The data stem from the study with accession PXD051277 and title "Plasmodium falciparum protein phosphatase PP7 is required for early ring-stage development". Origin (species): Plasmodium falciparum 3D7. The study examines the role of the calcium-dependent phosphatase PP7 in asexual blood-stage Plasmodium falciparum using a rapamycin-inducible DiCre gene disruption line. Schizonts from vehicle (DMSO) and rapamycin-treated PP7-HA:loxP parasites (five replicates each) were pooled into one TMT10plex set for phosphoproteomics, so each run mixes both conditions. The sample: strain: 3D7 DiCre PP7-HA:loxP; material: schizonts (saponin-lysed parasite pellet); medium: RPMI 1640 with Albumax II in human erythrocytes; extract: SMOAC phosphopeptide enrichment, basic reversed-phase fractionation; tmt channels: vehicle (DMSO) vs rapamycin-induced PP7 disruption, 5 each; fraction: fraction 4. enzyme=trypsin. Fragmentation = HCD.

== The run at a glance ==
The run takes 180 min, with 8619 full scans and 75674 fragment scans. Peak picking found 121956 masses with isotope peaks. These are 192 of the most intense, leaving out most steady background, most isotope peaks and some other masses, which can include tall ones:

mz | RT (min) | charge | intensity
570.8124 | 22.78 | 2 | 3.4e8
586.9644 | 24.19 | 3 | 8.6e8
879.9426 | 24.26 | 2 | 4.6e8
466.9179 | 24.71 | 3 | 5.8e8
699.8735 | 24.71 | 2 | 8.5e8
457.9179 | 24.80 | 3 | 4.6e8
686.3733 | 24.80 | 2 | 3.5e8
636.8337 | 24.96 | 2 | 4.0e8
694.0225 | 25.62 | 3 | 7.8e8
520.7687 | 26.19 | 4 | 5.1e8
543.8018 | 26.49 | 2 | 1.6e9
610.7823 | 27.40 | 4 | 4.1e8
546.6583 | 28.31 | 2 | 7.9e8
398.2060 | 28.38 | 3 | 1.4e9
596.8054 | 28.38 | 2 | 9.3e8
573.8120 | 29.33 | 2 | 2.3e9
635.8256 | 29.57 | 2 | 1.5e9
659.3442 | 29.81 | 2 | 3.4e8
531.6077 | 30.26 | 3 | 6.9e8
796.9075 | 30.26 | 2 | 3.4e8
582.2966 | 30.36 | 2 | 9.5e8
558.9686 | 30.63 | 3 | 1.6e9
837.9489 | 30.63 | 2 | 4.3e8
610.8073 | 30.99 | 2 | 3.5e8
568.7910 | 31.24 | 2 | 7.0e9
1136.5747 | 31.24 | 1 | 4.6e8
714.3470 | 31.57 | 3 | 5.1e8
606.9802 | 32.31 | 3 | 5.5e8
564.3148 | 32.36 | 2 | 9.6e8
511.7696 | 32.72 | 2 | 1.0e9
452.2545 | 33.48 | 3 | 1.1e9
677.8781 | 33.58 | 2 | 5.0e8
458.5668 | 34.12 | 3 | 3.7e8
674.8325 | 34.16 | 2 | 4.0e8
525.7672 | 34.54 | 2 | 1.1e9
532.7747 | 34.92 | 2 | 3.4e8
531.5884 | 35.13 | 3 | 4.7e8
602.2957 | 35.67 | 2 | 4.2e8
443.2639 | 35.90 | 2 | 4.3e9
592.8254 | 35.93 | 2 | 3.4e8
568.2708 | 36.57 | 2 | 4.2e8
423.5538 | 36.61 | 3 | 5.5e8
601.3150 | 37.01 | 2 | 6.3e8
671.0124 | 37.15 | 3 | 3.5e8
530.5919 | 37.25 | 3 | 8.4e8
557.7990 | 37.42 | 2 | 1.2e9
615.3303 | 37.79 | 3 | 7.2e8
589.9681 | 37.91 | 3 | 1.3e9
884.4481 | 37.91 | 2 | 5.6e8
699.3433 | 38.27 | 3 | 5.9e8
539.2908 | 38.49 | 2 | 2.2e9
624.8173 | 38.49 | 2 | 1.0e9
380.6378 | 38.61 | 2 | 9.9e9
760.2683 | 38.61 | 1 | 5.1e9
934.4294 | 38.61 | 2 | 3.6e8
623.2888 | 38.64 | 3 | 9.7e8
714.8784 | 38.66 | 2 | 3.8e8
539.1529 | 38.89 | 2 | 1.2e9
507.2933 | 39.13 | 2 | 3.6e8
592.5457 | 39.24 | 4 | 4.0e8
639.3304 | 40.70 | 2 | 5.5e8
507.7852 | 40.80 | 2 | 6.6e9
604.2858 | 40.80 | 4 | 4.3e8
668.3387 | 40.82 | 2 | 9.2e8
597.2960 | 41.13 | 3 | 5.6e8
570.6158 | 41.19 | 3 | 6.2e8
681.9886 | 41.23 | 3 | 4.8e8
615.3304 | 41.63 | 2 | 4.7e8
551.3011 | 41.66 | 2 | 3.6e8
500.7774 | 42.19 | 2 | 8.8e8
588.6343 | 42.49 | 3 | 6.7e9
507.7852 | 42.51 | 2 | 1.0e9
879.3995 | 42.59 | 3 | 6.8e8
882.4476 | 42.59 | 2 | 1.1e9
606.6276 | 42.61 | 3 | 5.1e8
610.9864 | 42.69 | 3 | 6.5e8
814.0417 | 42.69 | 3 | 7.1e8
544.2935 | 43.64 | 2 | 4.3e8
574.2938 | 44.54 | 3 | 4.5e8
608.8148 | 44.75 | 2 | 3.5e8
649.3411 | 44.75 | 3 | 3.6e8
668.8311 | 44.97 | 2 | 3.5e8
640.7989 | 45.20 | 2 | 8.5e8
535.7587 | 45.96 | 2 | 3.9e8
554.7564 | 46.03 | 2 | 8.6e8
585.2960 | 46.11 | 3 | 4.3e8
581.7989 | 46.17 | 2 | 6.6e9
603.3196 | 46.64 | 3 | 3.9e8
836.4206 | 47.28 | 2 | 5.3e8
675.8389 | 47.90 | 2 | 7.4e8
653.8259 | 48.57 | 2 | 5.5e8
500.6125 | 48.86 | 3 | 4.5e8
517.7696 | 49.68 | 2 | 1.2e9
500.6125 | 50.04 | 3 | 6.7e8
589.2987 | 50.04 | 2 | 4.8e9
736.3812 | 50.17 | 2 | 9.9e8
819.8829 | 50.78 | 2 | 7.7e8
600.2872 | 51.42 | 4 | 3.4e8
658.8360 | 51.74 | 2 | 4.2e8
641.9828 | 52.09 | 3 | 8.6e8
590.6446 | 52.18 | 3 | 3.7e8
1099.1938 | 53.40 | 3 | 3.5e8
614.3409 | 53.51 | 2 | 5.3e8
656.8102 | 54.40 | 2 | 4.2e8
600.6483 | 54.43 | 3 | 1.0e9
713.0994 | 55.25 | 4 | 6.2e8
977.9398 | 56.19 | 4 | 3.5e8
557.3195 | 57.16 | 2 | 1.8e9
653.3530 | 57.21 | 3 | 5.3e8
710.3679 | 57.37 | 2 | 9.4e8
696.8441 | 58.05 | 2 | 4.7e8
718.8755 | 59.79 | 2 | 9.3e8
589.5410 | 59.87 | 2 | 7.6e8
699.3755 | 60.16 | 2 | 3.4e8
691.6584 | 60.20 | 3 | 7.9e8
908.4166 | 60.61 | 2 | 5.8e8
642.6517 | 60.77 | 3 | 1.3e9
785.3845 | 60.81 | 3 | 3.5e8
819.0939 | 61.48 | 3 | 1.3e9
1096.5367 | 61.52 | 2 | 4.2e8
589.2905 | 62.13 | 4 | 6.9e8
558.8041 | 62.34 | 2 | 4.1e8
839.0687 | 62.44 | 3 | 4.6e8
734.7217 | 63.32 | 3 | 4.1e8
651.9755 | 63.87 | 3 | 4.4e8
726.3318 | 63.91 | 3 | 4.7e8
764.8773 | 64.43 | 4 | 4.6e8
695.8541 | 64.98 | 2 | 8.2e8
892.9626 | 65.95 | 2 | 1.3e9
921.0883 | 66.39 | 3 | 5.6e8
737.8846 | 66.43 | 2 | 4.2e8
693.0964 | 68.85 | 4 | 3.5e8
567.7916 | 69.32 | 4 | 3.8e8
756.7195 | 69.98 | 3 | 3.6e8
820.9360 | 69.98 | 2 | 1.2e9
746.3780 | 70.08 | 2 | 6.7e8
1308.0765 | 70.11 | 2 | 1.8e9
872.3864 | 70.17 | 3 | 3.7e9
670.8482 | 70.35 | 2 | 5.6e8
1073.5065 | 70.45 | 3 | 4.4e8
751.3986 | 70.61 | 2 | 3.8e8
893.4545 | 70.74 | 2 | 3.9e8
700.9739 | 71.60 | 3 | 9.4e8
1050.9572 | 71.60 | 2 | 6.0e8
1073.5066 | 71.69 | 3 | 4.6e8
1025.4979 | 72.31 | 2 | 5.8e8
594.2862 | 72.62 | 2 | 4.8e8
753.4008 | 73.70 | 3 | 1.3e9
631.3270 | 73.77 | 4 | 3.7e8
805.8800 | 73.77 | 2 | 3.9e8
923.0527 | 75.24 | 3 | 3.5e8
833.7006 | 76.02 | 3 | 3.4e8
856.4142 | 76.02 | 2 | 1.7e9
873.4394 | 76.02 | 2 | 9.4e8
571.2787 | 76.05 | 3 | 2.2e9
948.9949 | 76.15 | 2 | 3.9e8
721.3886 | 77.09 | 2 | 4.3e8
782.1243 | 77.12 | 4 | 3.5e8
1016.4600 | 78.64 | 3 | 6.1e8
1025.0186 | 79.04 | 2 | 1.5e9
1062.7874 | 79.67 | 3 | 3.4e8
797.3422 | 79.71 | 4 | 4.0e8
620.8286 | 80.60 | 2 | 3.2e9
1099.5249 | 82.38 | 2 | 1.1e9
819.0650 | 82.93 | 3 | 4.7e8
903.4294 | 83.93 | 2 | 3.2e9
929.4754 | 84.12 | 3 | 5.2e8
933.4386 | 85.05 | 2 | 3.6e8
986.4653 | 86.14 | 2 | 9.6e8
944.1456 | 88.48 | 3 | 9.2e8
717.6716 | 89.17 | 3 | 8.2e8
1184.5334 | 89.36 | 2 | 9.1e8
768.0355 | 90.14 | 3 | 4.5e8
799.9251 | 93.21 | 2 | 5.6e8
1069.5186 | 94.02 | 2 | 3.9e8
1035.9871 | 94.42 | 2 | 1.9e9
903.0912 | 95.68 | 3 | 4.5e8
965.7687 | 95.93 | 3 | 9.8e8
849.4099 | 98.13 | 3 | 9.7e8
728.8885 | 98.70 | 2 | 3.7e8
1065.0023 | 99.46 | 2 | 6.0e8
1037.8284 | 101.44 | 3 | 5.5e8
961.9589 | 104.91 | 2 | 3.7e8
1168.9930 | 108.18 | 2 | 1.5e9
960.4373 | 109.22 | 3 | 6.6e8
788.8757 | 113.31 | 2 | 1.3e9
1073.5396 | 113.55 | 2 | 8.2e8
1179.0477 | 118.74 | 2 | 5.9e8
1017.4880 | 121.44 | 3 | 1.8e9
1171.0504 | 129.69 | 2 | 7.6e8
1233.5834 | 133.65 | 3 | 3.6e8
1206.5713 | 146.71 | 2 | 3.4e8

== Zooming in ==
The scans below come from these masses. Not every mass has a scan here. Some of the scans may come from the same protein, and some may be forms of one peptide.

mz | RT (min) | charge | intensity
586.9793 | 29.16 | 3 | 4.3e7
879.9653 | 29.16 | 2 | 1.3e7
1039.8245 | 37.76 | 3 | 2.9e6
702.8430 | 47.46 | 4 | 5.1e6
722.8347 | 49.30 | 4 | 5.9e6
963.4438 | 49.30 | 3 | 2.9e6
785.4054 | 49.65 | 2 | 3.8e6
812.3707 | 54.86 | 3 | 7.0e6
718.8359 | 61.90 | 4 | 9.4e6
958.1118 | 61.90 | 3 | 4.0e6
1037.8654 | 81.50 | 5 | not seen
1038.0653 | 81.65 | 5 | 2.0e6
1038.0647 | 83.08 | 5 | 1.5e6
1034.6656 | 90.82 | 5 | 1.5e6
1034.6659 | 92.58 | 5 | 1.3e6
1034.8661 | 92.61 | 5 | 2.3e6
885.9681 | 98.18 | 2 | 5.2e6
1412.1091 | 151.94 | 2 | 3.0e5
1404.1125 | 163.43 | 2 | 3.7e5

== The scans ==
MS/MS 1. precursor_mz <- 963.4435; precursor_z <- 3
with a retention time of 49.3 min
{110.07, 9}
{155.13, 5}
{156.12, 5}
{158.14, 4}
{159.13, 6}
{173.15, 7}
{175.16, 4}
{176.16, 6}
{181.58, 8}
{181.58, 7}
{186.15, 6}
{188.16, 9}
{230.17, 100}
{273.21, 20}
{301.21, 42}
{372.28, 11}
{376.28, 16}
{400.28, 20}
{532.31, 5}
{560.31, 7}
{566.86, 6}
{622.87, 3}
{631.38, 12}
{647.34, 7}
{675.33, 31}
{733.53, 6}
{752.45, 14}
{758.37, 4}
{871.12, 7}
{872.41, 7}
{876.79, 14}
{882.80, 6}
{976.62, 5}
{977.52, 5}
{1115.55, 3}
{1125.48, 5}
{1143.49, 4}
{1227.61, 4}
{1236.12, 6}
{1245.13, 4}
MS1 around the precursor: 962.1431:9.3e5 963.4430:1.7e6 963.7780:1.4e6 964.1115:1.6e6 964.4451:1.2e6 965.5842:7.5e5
Best hit: [+229.1629]-AVC[+57.0215]DM[+15.9949]NS[+79.9663]S[+79.9663]DIEERNEK[+229.1629]K[+229.1629]
Est. probability: 99%
Lower-ranked matches: none close
Source protein: CCR4-NOT transcription complex subunit 4, putative (PF3D7_1235300, Q8I569)
Marked peaks:
- whole tag, 230.17
- a1, 273.21
- b1, 301.21
- a2, 372.28
- y1, 376.28
- b2, 400.28
- a3, 532.31
- b3, 560.31
- y5^2, 566.86
- y6-NH3^2, 622.87
- y6^2, 631.38
- a4, 647.34
- b4, 675.33
- y2, 733.53
- y8^2, 752.45
- b5-CH4SO, 758.37
- b6-CH4SO, 872.41
- y4, 976.62

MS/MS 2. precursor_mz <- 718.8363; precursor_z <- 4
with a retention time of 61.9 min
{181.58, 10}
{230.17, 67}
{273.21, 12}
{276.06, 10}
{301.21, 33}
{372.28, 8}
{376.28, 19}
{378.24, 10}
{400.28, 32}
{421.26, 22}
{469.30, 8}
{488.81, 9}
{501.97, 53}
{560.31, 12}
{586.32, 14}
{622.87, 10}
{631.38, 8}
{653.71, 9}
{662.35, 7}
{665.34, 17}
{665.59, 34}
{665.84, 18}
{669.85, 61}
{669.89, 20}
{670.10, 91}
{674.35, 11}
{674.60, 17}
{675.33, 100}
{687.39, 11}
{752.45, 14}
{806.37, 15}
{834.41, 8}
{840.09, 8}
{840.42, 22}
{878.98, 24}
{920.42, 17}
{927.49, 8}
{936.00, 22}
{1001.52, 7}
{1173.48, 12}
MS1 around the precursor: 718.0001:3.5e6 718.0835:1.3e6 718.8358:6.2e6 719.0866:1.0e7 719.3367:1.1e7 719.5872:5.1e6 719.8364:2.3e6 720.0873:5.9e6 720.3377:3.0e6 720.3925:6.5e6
Relative to scan 1, the neutral mass is about 15.99 Da lighter. Shared peaks include scan 1's b1, b2, b3, b4, y1, y6^2 and y8^2.
Best hit: [+229.1629]-AVC[+57.0215]DMNS[+79.9663]S[+79.9663]DIEERNEK[+229.1629]K[+229.1629]
Est. probability: 99%
Lower-ranked matches: none close
Source protein: CCR4-NOT transcription complex subunit 4, putative (PF3D7_1235300, Q8I569)
Marked peaks:
- whole tag, 230.17
- a1, 273.21
- internal C[+57.0215]D, 276.06
- b1, 301.21
- a2, 372.28
- y1, 376.28
- y5^3, 378.24
- b2, 400.28
- y6^3, 421.26
- y4^2, 488.81
- y8^3, 501.97
- b3, 560.31
- y6-NH3^2, 622.87
- y6^2, 631.38
- b4, 675.33
- y7-NH3^2, 687.39
- y8^2, 752.45
- b5, 806.37
- b6, 920.42

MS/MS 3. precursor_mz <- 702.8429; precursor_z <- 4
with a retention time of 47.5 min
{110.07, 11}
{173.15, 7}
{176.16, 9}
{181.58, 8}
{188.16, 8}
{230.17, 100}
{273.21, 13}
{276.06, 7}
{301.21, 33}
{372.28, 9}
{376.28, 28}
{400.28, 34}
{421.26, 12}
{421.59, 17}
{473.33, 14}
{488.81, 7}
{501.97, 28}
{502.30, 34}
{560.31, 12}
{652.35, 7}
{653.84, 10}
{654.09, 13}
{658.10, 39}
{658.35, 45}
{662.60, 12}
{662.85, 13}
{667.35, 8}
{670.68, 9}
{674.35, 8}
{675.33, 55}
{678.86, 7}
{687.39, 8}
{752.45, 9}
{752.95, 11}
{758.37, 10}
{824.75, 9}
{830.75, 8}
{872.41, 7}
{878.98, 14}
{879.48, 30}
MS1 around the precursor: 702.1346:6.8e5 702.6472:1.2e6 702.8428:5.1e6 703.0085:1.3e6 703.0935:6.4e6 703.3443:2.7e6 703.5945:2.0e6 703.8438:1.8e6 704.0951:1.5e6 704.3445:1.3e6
Compared with scan 1, this peptide measures about 79.97 Da lighter. The peaks in common include scan 1's b1, b2, b3, b4, y1 and y8^2.
Best hit: [+229.1629]-AVC[+57.0215]DM[+15.9949]NS[+79.9663]SDIEERNEK[+229.1629]K[+229.1629]
Est. probability: 55%
Lower-ranked matches: [+229.1629]-AVC[+57.0215]DM[+15.9949]NSS[+79.9663]DIEERNEK[+229.1629]K[+229.1629], probability 45%
Too few site-determining ions to place the modification firmly.
Source protein: CCR4-NOT transcription complex subunit 4, putative (PF3D7_1235300, Q8I569)
Marked peaks, taking the likeliest candidate:
- whole tag, 230.17
- a1, 273.21
- b1, 301.21
- a2, 372.28
- y1, 376.28
- b2, 400.28
- y6^3, 421.26
- y6^3 isotope, 421.59
- y4^2, 488.81
- y8^3, 501.97
- y8^3 isotope, 502.30
- b3, 560.31
- b4, 675.33
- y7-NH3^2, 687.39
- y8^2, 752.45
- y8^2 isotope, 752.95
- b5-CH4SO, 758.37
- b6-CH4SO, 872.41

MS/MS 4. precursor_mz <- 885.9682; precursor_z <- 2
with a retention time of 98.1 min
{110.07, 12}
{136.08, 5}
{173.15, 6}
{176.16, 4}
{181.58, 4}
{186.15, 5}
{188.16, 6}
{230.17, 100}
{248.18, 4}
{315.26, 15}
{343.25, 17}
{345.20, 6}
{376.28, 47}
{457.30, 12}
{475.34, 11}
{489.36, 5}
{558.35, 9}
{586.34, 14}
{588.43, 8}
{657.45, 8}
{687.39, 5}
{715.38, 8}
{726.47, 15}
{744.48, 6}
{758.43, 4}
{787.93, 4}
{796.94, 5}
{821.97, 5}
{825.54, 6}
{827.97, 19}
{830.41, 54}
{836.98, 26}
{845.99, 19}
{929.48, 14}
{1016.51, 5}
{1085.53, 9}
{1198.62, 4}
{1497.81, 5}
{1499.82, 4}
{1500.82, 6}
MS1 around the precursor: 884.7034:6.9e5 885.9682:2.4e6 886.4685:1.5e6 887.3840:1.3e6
Best hit: [+229.1629]-LNEEDVSS[+79.9663]LVK[+229.1629]
Est. probability: 98%
Lower-ranked matches: none close
Source protein: CCR4-NOT transcription complex subunit 4, putative (PF3D7_1235300, Q8I569)
Marked peaks:
- whole tag, 230.17
- a1, 315.26
- b1, 343.25
- y1, 376.28
- b2, 457.30
- y2, 475.34
- a3, 558.35
- b3, 586.34
- y3, 588.43
- y4-H3PO4, 657.45
- a4, 687.39
- b4, 715.38
- y5-H3PO4, 744.48
- b5, 830.41
- parent-H3PO4^2, 836.98
- b6, 929.48
- b7, 1016.51
- b8-H3PO4, 1085.53
- b9-H3PO4, 1198.62

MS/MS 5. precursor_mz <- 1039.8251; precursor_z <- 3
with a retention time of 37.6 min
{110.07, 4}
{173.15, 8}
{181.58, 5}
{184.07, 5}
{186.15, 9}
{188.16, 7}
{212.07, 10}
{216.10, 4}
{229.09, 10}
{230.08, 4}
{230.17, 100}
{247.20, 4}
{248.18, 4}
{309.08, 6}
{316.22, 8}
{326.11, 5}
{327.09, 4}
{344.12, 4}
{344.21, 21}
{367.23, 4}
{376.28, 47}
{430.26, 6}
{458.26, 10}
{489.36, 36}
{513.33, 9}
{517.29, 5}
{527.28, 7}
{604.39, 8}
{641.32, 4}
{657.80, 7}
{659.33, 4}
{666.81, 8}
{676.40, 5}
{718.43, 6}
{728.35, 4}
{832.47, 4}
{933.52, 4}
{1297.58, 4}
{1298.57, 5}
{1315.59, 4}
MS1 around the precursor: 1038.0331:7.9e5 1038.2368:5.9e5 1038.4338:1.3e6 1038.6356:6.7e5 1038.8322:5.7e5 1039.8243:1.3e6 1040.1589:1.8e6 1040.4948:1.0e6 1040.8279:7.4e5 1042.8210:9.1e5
Best hit: [+229.1629]-NNSNSNNRSDINQTT[+79.9663]TNTNNDLK[+229.1629]
Est. probability: 20%
Lower-ranked matches: [+229.1629]-NNSNSNNRSDINQTTT[+79.9663]NTNNDLK[+229.1629], probability 20%; [+229.1629]-NNSNSNNRSDINQT[+79.9663]TTNTNNDLK[+229.1629], probability 20%; [+229.1629]-NNSNS[+79.9663]NNRSDINQTTTNTNNDLK[+229.1629], probability 15%
Too few site-determining ions to place the modification firmly.
Source protein: Pre-mRNA polyadenylation factor Fip1 domain-containing protein (PF3D7_0933900, Q8I2H9), if the peptide is right
Marked peaks, taking the likeliest candidate:
- internal TN, 216.10
- internal NN, 229.09
- internal ND, 230.08
- whole tag, 230.17
- a1, 316.22
- internal NND, 344.12
- b1, 344.21
- y1, 376.28
- a2, 430.26
- b2, 458.26
- y2, 489.36
- a3, 517.29
- b3-H2O, 527.28
- y3, 604.39
- b4-H2O, 641.32
- b10-H2O^2, 657.80
- b4, 659.33
- b10^2, 666.81
- y4, 718.43
- b5-H2O, 728.35
- y5, 832.47
- y6, 933.52
- b10-NH3, 1315.59

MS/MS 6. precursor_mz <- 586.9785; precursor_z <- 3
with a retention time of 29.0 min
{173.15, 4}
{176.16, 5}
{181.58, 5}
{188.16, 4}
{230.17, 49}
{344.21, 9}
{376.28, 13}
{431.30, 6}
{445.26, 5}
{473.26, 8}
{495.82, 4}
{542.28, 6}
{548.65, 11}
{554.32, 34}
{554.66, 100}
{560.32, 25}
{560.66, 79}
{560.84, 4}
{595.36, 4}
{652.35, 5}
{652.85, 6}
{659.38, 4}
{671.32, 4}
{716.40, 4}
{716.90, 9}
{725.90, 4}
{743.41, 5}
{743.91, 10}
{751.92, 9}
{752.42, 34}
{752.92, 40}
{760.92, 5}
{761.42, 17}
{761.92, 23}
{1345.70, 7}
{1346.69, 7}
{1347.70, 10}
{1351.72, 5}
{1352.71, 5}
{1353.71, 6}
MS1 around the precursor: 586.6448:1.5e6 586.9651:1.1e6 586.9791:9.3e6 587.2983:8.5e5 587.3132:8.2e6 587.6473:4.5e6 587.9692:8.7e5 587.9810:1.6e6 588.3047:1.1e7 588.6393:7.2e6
Best hit: [+229.1629]-NES[+79.9663]EEQK[+229.1629]K[+229.1629]
Est. probability: 99%
Lower-ranked matches: none close
Source protein: CCR4-NOT transcription complex subunit 4, putative (PF3D7_1235300, Q8I569)
Marked peaks:
- whole tag, 230.17
- b1, 344.21
- y1, 376.28
- y3^2, 431.30
- a2, 445.26
- b2, 473.26
- y4^2, 495.82
- b3-H3PO4, 542.28
- parent-H3PO4^3, 554.32
- y7-H3PO4^2, 659.38
- b4-H3PO4, 671.32

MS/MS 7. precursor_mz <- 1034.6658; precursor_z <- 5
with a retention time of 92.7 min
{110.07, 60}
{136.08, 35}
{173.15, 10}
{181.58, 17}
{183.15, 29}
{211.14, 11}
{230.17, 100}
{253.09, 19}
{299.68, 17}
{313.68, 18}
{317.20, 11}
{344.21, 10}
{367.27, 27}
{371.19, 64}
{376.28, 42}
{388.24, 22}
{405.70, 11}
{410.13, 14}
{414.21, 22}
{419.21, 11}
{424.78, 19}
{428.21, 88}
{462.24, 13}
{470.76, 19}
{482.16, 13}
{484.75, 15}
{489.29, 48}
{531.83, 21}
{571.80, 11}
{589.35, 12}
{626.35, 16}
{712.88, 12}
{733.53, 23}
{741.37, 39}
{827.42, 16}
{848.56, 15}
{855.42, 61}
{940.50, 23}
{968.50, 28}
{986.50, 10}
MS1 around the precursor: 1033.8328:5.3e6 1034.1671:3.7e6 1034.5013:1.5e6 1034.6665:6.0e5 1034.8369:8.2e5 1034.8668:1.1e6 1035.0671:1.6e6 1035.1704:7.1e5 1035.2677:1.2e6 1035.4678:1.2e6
Best hit: [+229.1629]-SATHDNIPIQS[+79.9663]NDQENYDIDDDIHDNDINDMDDVDDK[+229.1629]K[+229.1629]
Est. probability: 75%
Lower-ranked matches: [+229.1629]-SATHDNIPIQSNDQENY[+79.9663]DIDDDIHDNDINDMDDVDDK[+229.1629]K[+229.1629], probability 15%
Too few site-determining ions to place the modification firmly.
Source protein: CCR4-NOT transcription complex subunit 4, putative (PF3D7_1235300, Q8I569)
Marked peaks, taking the likeliest candidate:
- imm(H), 110.07
- imm(Y), 136.08
- internal IP-CO, 183.15
- internal IP, 211.14
- whole tag, 230.17
- internal HD, 253.09
- b4^2, 313.68
- b1, 317.20
- y2^2, 367.27
- b5^2, 371.19
- y1, 376.28
- b2, 388.24
- b6-H2O^2, 419.21
- y3^2, 424.78
- b6^2, 428.21
- internal HDND, 482.16
- b7^2, 484.75
- b3, 489.29
- y5^2, 531.83
- y6^2, 589.35
- b4, 626.35
- y2, 733.53
- b5, 741.37
- a6, 827.42
- y3, 848.56
- b6, 855.42
- a7, 940.50
- b7, 968.50

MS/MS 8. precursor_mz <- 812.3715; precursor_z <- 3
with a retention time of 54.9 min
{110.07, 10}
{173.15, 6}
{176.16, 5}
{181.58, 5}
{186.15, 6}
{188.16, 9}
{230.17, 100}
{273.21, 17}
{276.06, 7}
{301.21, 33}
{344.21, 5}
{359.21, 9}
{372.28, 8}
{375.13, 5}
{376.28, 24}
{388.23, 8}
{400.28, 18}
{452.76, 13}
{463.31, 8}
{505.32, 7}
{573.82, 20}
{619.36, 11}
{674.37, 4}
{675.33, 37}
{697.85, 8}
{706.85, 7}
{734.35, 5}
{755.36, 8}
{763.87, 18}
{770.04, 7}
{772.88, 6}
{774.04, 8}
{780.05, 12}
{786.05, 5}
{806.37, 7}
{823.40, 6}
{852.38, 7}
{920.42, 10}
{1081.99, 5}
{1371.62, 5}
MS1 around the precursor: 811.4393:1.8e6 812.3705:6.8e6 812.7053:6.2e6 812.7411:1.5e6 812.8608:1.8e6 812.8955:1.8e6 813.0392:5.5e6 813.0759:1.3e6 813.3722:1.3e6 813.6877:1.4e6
Relative to scan 2, the neutral mass is about 437.22 Da lighter. The peaks in common include scan 2's b1, b2, b4, b5, b6 and y1.
Best hit: [+229.1629]-AVC[+57.0215]DMNSS[+79.9663]DIEERNEK[+229.1629]
Est. probability: 50%
Lower-ranked matches: [+229.1629]-AVC[+57.0215]DMNS[+79.9663]SDIEERNEK[+229.1629], probability 50%
Too few site-determining ions to place the modification firmly.
Source protein: CCR4-NOT transcription complex subunit 4, putative (PF3D7_1235300, Q8I569)
Marked peaks, taking the likeliest candidate:
- whole tag, 230.17
- a1, 273.21
- internal C[+57.0215]D, 276.06
- b1, 301.21
- a2, 372.28
- internal VC[+57.0215]D, 375.13
- y1, 376.28
- y4^2, 388.23
- b2, 400.28
- y5^2, 452.76
- y2, 505.32
- y7^2, 573.82
- y3, 619.36
- b4, 675.33
- b5, 806.37
- b6, 920.42

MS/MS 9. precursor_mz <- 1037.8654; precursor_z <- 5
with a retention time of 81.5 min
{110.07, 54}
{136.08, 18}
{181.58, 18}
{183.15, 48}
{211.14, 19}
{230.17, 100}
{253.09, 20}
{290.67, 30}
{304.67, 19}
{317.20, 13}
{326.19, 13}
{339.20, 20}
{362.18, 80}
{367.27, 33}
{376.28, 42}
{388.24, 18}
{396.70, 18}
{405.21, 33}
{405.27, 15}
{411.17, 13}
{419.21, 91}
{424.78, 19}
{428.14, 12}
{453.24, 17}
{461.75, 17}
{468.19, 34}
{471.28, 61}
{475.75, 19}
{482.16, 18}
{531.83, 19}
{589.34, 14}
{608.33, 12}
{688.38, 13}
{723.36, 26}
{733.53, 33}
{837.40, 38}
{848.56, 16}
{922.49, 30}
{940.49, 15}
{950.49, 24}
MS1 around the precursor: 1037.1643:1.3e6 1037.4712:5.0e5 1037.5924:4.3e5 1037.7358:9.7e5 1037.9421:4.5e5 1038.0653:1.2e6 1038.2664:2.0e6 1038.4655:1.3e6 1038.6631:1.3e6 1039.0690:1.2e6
Best hit: [+229.1629]-SAT[+79.9663]HDNIPIQSNDQENYDIDDDIHDNDINDM[+15.9949]DDVDDK[+229.1629]K[+229.1629]
Est. probability: 90%
Lower-ranked matches: none close
Source protein: CCR4-NOT transcription complex subunit 4, putative (PF3D7_1235300, Q8I569)
Marked peaks:
- imm(H), 110.07
- imm(Y), 136.08
- internal IP-CO, 183.15
- internal IP, 211.14
- whole tag, 230.17
- internal HD, 253.09
- b4-H3PO4^2, 304.67
- b1, 317.20
- internal PIQ, 339.20
- b5-H3PO4^2, 362.18
- y2^2, 367.27
- y1, 376.28
- b2, 388.24
- b5^2, 411.17
- b6-H3PO4^2, 419.21
- y3^2, 424.78
- b6^2, 468.19
- b3-H3PO4, 471.28
- b7-H3PO4^2, 475.75
- internal HDND, 482.16
- y5^2, 531.83
- y6^2, 589.34
- b4-H3PO4, 608.33
- b5-H3PO4, 723.36
- y2, 733.53
- b6-H3PO4, 837.40
- y3, 848.56
- b7-H3PO4, 950.49

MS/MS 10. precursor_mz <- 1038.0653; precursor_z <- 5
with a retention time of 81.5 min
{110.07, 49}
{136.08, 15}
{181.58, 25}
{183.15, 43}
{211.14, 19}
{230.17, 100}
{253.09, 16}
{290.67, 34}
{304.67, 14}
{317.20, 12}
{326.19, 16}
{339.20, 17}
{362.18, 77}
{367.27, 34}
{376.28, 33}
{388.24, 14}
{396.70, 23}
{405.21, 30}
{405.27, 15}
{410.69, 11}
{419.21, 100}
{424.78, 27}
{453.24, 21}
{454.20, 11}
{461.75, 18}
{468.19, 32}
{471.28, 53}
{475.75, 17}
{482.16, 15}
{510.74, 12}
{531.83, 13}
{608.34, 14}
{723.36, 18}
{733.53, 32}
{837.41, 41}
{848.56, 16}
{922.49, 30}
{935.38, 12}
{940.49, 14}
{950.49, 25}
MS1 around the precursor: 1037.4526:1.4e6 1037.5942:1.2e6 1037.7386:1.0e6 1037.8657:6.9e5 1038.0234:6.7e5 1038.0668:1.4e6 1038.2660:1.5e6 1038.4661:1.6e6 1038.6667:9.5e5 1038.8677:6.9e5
Best hit: [+229.1629]-SAT[+79.9663]HDNIPIQSNDQENYDIDDDIHDNDINDM[+15.9949]DDVDDK[+229.1629]K[+229.1629] isolated at M+1
Est. probability: 75%
Lower-ranked matches: none close
Source protein: CCR4-NOT transcription complex subunit 4, putative (PF3D7_1235300, Q8I569), if the peptide is right
Marked peaks:
- imm(H), 110.07
- imm(Y), 136.08
- internal IP-CO, 183.15
- internal IP, 211.14
- whole tag, 230.17
- internal HD, 253.09
- b4-H3PO4^2, 304.67
- b1, 317.20
- internal PIQ, 339.20
- b5-H3PO4^2, 362.18
- y2^2, 367.27
- y1, 376.28
- b2, 388.24
- b6-H3PO4^2, 419.21
- y3^2, 424.78
- b6^2, 468.19
- b3-H3PO4, 471.28
- b7-H3PO4^2, 475.75
- internal HDND, 482.16
- y5^2, 531.83
- b4-H3PO4, 608.34
- b5-H3PO4, 723.36
- y2, 733.53
- b6-H3PO4, 837.41
- y3, 848.56
- b6, 935.38
- b7-H3PO4, 950.49

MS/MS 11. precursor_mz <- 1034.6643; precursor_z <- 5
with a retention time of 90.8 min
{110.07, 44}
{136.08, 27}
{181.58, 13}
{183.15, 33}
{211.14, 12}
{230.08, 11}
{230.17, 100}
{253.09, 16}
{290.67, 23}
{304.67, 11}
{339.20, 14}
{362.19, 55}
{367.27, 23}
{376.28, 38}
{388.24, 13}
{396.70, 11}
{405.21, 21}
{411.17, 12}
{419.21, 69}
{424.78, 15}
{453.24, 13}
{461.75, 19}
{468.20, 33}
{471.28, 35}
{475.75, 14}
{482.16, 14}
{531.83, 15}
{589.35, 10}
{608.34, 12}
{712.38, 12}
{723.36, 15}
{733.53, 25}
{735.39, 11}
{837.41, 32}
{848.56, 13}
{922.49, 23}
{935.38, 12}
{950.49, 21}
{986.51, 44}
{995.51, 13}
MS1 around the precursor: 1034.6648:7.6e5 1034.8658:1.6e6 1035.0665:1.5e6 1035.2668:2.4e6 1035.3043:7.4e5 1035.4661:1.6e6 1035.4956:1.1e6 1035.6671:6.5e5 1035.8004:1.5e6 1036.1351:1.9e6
Relative to scan 9, the neutral mass is about 16.01 Da lighter. Recurring here: scan 9's b6^2, y1, y2, y2^2, y3, y3^2, y5^2 and y6^2.
Best hit: [+229.1629]-SAT[+79.9663]HDNIPIQSNDQENYDIDDDIHDNDINDMDDVDDK[+229.1629]K[+229.1629]
Est. probability: 80%
Lower-ranked matches: [+229.1629]-S[+79.9663]ATHDNIPIQSNDQENYDIDDDIHDNDINDMDDVDDK[+229.1629]K[+229.1629], probability 10%
Too few site-determining ions to place the modification firmly.
Source protein: CCR4-NOT transcription complex subunit 4, putative (PF3D7_1235300, Q8I569)
Marked peaks, taking the likeliest candidate:
- imm(H), 110.07
- imm(Y), 136.08
- internal IP-CO, 183.15
- internal IP, 211.14
- internal DN, 230.08
- whole tag, 230.17
- internal HD, 253.09
- b4-H3PO4^2, 304.67
- internal PIQ, 339.20
- b5-H3PO4^2, 362.19
- y2^2, 367.27
- y1, 376.28
- b2, 388.24
- b5^2, 411.17
- b6-H3PO4^2, 419.21
- y3^2, 424.78
- b6^2, 468.20
- b3-H3PO4, 471.28
- b7-H3PO4^2, 475.75
- internal HDND, 482.16
- y5^2, 531.83
- y6^2, 589.35
- b4-H3PO4, 608.34
- y8^2, 712.38
- b5-H3PO4, 723.36
- y2, 733.53
- b6-H3PO4, 837.41
- y3, 848.56
- b6, 935.38
- b7-H3PO4, 950.49

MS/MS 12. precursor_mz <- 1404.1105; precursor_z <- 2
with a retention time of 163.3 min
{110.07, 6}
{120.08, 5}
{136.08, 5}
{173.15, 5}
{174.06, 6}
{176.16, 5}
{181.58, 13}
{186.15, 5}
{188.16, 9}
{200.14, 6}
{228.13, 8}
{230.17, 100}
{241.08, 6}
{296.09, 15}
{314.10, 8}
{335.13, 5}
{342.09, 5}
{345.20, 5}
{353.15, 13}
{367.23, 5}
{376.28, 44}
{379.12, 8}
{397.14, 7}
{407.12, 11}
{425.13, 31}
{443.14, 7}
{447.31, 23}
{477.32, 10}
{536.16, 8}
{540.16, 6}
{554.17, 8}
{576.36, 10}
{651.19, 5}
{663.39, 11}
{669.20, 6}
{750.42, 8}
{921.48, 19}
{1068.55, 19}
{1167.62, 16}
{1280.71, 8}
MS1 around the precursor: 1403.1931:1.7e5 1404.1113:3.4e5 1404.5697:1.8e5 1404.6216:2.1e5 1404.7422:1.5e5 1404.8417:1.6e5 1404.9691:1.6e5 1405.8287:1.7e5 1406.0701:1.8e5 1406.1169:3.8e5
Best hit: [+42.0106]-MEES[+79.9663]DEDDNIQVIVFGNSSEAK[+229.1629]
Est. probability: 90%
Lower-ranked matches: none close
Source protein: Pre-mRNA polyadenylation factor Fip1 domain-containing protein (PF3D7_0933900, Q8I2H9)
Marked peaks:
- imm(F), 120.08
- b1, 174.06
- whole tag, 230.17
- y1, 376.28
- y2, 447.31
- y3, 576.36
- y4, 663.39
- y5, 750.42
- y7, 921.48
- y8, 1068.55
- y9, 1167.62
- y10, 1280.71

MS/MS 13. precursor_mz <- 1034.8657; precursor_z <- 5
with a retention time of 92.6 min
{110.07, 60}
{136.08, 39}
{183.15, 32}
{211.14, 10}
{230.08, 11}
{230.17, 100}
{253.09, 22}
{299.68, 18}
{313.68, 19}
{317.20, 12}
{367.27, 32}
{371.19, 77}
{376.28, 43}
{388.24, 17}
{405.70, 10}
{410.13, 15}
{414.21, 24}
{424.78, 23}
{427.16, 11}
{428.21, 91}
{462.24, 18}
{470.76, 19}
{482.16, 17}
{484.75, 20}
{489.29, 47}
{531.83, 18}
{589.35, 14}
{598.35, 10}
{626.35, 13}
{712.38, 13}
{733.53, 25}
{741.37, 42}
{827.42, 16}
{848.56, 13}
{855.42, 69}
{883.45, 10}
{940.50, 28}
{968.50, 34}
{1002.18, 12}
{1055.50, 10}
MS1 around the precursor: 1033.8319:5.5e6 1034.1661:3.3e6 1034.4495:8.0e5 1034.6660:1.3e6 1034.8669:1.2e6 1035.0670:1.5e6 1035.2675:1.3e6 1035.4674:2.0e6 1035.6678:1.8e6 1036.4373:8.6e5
Best hit: [+229.1629]-SATHDNIPIQS[+79.9663]NDQENYDIDDDIHDNDINDMDDVDDK[+229.1629]K[+229.1629] isolated at M+1
Est. probability: 70%
Lower-ranked matches: [+229.1629]-SATHDNIPIQSNDQENY[+79.9663]DIDDDIHDNDINDMDDVDDK[+229.1629]K[+229.1629] isolated at M+1, probability 10%
Too few site-determining ions to place the modification firmly.
Source protein: CCR4-NOT transcription complex subunit 4, putative (PF3D7_1235300, Q8I569), if the peptide is right
Marked peaks, taking the likeliest candidate:
- imm(H), 110.07
- imm(Y), 136.08
- internal IP-CO, 183.15
- internal IP, 211.14
- internal DN, 230.08
- whole tag, 230.17
- internal HD, 253.09
- b4^2, 313.68
- b1, 317.20
- y2^2, 367.27
- b5^2, 371.19
- y1, 376.28
- b2, 388.24
- y3^2, 424.78
- b6^2, 428.21
- internal HDND, 482.16
- b7^2, 484.75
- b3, 489.29
- y5^2, 531.83
- y6^2, 589.35
- a4, 598.35
- b4, 626.35
- y8^2, 712.38
- y2, 733.53
- b5, 741.37
- a6, 827.42
- y3, 848.56
- b6, 855.42
- y11^2, 883.45
- a7, 940.50
- b7, 968.50
- y14^2, 1055.50

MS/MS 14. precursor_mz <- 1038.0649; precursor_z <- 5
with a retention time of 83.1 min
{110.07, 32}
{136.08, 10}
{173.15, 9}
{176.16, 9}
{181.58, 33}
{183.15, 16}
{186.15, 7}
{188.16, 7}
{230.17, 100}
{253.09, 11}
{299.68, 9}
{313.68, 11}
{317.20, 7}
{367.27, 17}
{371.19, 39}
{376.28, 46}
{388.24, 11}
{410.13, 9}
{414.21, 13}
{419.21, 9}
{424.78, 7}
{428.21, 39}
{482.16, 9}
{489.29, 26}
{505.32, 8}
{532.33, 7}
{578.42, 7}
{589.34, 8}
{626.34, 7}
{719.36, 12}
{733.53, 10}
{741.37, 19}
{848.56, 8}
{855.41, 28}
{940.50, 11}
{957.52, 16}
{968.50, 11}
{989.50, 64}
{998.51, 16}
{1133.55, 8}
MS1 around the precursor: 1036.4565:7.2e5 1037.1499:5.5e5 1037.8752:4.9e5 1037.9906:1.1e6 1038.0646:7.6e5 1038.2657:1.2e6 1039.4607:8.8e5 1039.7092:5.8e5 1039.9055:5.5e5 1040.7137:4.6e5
Best hit: [+229.1629]-SATHDNIPIQS[+79.9663]NDQENYDIDDDIHDNDINDM[+15.9949]DDVDDK[+229.1629]K[+229.1629] isolated at M+1
Est. probability: 55%
Lower-ranked matches: [+229.1629]-SATHDNIPIQSNDQENY[+79.9663]DIDDDIHDNDINDM[+15.9949]DDVDDK[+229.1629]K[+229.1629] isolated at M+1, probability 25%
Too few site-determining ions to place the modification firmly.
Source protein: CCR4-NOT transcription complex subunit 4, putative (PF3D7_1235300, Q8I569), if the peptide is right
Marked peaks, taking the likeliest candidate:
- imm(H), 110.07
- imm(Y), 136.08
- whole tag, 230.17
- internal HD, 253.09
- b4^2, 313.68
- b1, 317.20
- y2^2, 367.27
- b5^2, 371.19
- y1, 376.28
- b2, 388.24
- b6-H2O^2, 419.21
- y3^2, 424.78
- b6^2, 428.21
- internal HDND, 482.16
- b3, 489.29
- y6^2, 589.34
- b4, 626.34
- y2, 733.53
- b5, 741.37
- y3, 848.56
- b6, 855.41
- b7, 968.50

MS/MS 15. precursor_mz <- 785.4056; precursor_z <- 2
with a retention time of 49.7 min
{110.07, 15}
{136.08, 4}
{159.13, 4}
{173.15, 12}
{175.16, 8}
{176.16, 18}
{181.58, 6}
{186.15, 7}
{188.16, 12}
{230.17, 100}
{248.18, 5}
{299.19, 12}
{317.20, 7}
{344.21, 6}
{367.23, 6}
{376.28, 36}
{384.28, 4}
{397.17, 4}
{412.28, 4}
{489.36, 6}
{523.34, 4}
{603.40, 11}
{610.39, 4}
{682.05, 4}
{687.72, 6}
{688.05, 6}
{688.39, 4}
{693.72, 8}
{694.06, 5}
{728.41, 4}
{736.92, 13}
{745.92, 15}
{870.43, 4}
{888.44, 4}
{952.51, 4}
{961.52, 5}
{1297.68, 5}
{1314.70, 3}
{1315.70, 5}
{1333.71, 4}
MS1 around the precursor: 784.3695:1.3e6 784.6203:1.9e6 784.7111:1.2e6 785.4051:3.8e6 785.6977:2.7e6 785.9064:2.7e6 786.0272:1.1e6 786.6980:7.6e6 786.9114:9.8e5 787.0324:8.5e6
Best hit: [+229.1629]-S[+79.9663]INNNDNIK[+229.1629]
Est. probability: 99%
Lower-ranked matches: none close
Source protein: CCR4-NOT transcription complex subunit 4, putative (PF3D7_1235300, Q8I569)
Marked peaks:
- whole tag, 230.17
- y1, 376.28
- b1, 397.17
- b2-H3PO4, 412.28
- y2, 489.36
- y3, 603.40

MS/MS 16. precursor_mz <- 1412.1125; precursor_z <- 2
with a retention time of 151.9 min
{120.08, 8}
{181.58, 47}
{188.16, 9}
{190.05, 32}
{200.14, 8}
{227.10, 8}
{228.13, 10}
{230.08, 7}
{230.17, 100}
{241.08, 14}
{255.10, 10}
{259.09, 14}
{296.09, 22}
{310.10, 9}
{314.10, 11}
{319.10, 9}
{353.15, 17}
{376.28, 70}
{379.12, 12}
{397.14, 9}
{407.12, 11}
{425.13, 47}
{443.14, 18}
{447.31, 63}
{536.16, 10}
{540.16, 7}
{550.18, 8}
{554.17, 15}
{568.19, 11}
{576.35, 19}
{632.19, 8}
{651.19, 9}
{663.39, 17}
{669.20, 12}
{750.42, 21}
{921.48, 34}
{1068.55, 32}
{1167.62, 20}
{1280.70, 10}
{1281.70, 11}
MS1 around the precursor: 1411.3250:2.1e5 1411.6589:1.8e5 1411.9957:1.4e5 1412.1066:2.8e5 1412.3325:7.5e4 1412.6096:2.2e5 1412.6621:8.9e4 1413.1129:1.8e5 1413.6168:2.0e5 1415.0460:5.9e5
Relative to scan 12, this peptide measures about 16.00 Da heavier. Recurring here: that scan's y2, y3, y4, y5, y7, y8, y9 and y10.
Best hit: [+42.0106]-M[+15.9949]EES[+79.9663]DEDDNIQVIVFGNSSEAK[+229.1629]
Est. probability: 99%
Lower-ranked matches: none close
Source protein: Pre-mRNA polyadenylation factor Fip1 domain-containing protein (PF3D7_0933900, Q8I2H9)
Marked peaks:
- imm(F), 120.08
- b1, 190.05
- internal NI-CO, 200.14
- internal NI, 228.13
- internal DN, 230.08
- whole tag, 230.17
- internal EE-H2O, 241.08
- b2-CH4SO, 255.10
- internal EE, 259.09
- b2, 319.10
- y1, 376.28
- y2, 447.31
- y3, 576.35
- b5-H3PO4, 632.19
- y4, 663.39
- y5, 750.42
- y7, 921.48
- y8, 1068.55
- y9, 1167.62
- y10, 1280.70
- y10 isotope, 1281.70

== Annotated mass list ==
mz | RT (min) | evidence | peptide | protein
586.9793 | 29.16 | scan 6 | [+229.1629]-NES[+79.9663]EEQK[+229.1629]K[+229.1629] | CCR4-NOT transcription complex subunit 4, putative (Q8I569)
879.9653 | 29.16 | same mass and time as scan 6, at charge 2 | [+229.1629]-NES[+79.9663]EEQK[+229.1629]K[+229.1629] | CCR4-NOT transcription complex subunit 4, putative (Q8I569)
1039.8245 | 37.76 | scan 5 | [+229.1629]-NNSNSNNRSDINQTT[+79.9663]TNTNNDLK[+229.1629] (only a guess) | Pre-mRNA polyadenylation factor Fip1 domain-containing protein (Q8I2H9), if the peptide is right
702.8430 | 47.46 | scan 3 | [+229.1629]-AVC[+57.0215]DM[+15.9949]NS[+79.9663]SDIEERNEK[+229.1629]K[+229.1629] (site uncertain) | CCR4-NOT transcription complex subunit 4, putative (Q8I569)
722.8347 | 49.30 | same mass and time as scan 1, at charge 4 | [+229.1629]-AVC[+57.0215]DM[+15.9949]NS[+79.9663]S[+79.9663]DIEERNEK[+229.1629]K[+229.1629] | CCR4-NOT transcription complex subunit 4, putative (Q8I569)
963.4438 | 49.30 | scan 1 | [+229.1629]-AVC[+57.0215]DM[+15.9949]NS[+79.9663]S[+79.9663]DIEERNEK[+229.1629]K[+229.1629] | CCR4-NOT transcription complex subunit 4, putative (Q8I569)
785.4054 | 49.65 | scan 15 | [+229.1629]-S[+79.9663]INNNDNIK[+229.1629] | CCR4-NOT transcription complex subunit 4, putative (Q8I569)
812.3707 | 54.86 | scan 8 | [+229.1629]-AVC[+57.0215]DMNSS[+79.9663]DIEERNEK[+229.1629] (site uncertain) | CCR4-NOT transcription complex subunit 4, putative (Q8I569)
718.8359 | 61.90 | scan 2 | [+229.1629]-AVC[+57.0215]DMNS[+79.9663]S[+79.9663]DIEERNEK[+229.1629]K[+229.1629] | CCR4-NOT transcription complex subunit 4, putative (Q8I569)
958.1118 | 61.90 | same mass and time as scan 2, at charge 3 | [+229.1629]-AVC[+57.0215]DMNS[+79.9663]S[+79.9663]DIEERNEK[+229.1629]K[+229.1629] | CCR4-NOT transcription complex subunit 4, putative (Q8I569)
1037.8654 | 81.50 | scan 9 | [+229.1629]-SAT[+79.9663]HDNIPIQSNDQENYDIDDDIHDNDINDM[+15.9949]DDVDDK[+229.1629]K[+229.1629] | CCR4-NOT transcription complex subunit 4, putative (Q8I569)
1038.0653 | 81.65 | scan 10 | [+229.1629]-SAT[+79.9663]HDNIPIQSNDQENYDIDDDIHDNDINDM[+15.9949]DDVDDK[+229.1629]K[+229.1629] isolated at M+1 (uncertain) | CCR4-NOT transcription complex subunit 4, putative (Q8I569), if the peptide is right
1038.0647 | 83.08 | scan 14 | [+229.1629]-SATHDNIPIQS[+79.9663]NDQENYDIDDDIHDNDINDM[+15.9949]DDVDDK[+229.1629]K[+229.1629] isolated at M+1 (uncertain) | CCR4-NOT transcription complex subunit 4, putative (Q8I569), if the peptide is right
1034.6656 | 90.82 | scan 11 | [+229.1629]-SAT[+79.9663]HDNIPIQSNDQENYDIDDDIHDNDINDMDDVDDK[+229.1629]K[+229.1629] (site uncertain) | CCR4-NOT transcription complex subunit 4, putative (Q8I569)
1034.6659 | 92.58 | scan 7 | [+229.1629]-SATHDNIPIQS[+79.9663]NDQENYDIDDDIHDNDINDMDDVDDK[+229.1629]K[+229.1629] (site uncertain) | CCR4-NOT transcription complex subunit 4, putative (Q8I569)
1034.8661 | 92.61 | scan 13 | [+229.1629]-SATHDNIPIQS[+79.9663]NDQENYDIDDDIHDNDINDMDDVDDK[+229.1629]K[+229.1629] isolated at M+1 (uncertain) | CCR4-NOT transcription complex subunit 4, putative (Q8I569), if the peptide is right
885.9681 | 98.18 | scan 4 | [+229.1629]-LNEEDVSS[+79.9663]LVK[+229.1629] | CCR4-NOT transcription complex subunit 4, putative (Q8I569)
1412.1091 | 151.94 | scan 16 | [+42.0106]-M[+15.9949]EES[+79.9663]DEDDNIQVIVFGNSSEAK[+229.1629] | Pre-mRNA polyadenylation factor Fip1 domain-containing protein (Q8I2H9)
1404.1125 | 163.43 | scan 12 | [+42.0106]-MEES[+79.9663]DEDDNIQVIVFGNSSEAK[+229.1629] | Pre-mRNA polyadenylation factor Fip1 domain-containing protein (Q8I2H9)

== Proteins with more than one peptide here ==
- Scans 1, 2, 3, 4, 6, 7, 8, 9, 11 and 15: 6 peptides of CCR4-NOT transcription complex subunit 4, putative (PF3D7_1235300, Q8I569). These scans cover residues 67-83, 502-512, 592-629, 836-843 and 1137-1145 of its 1662 residues. Scans 10, 13 and 14 may belong here too.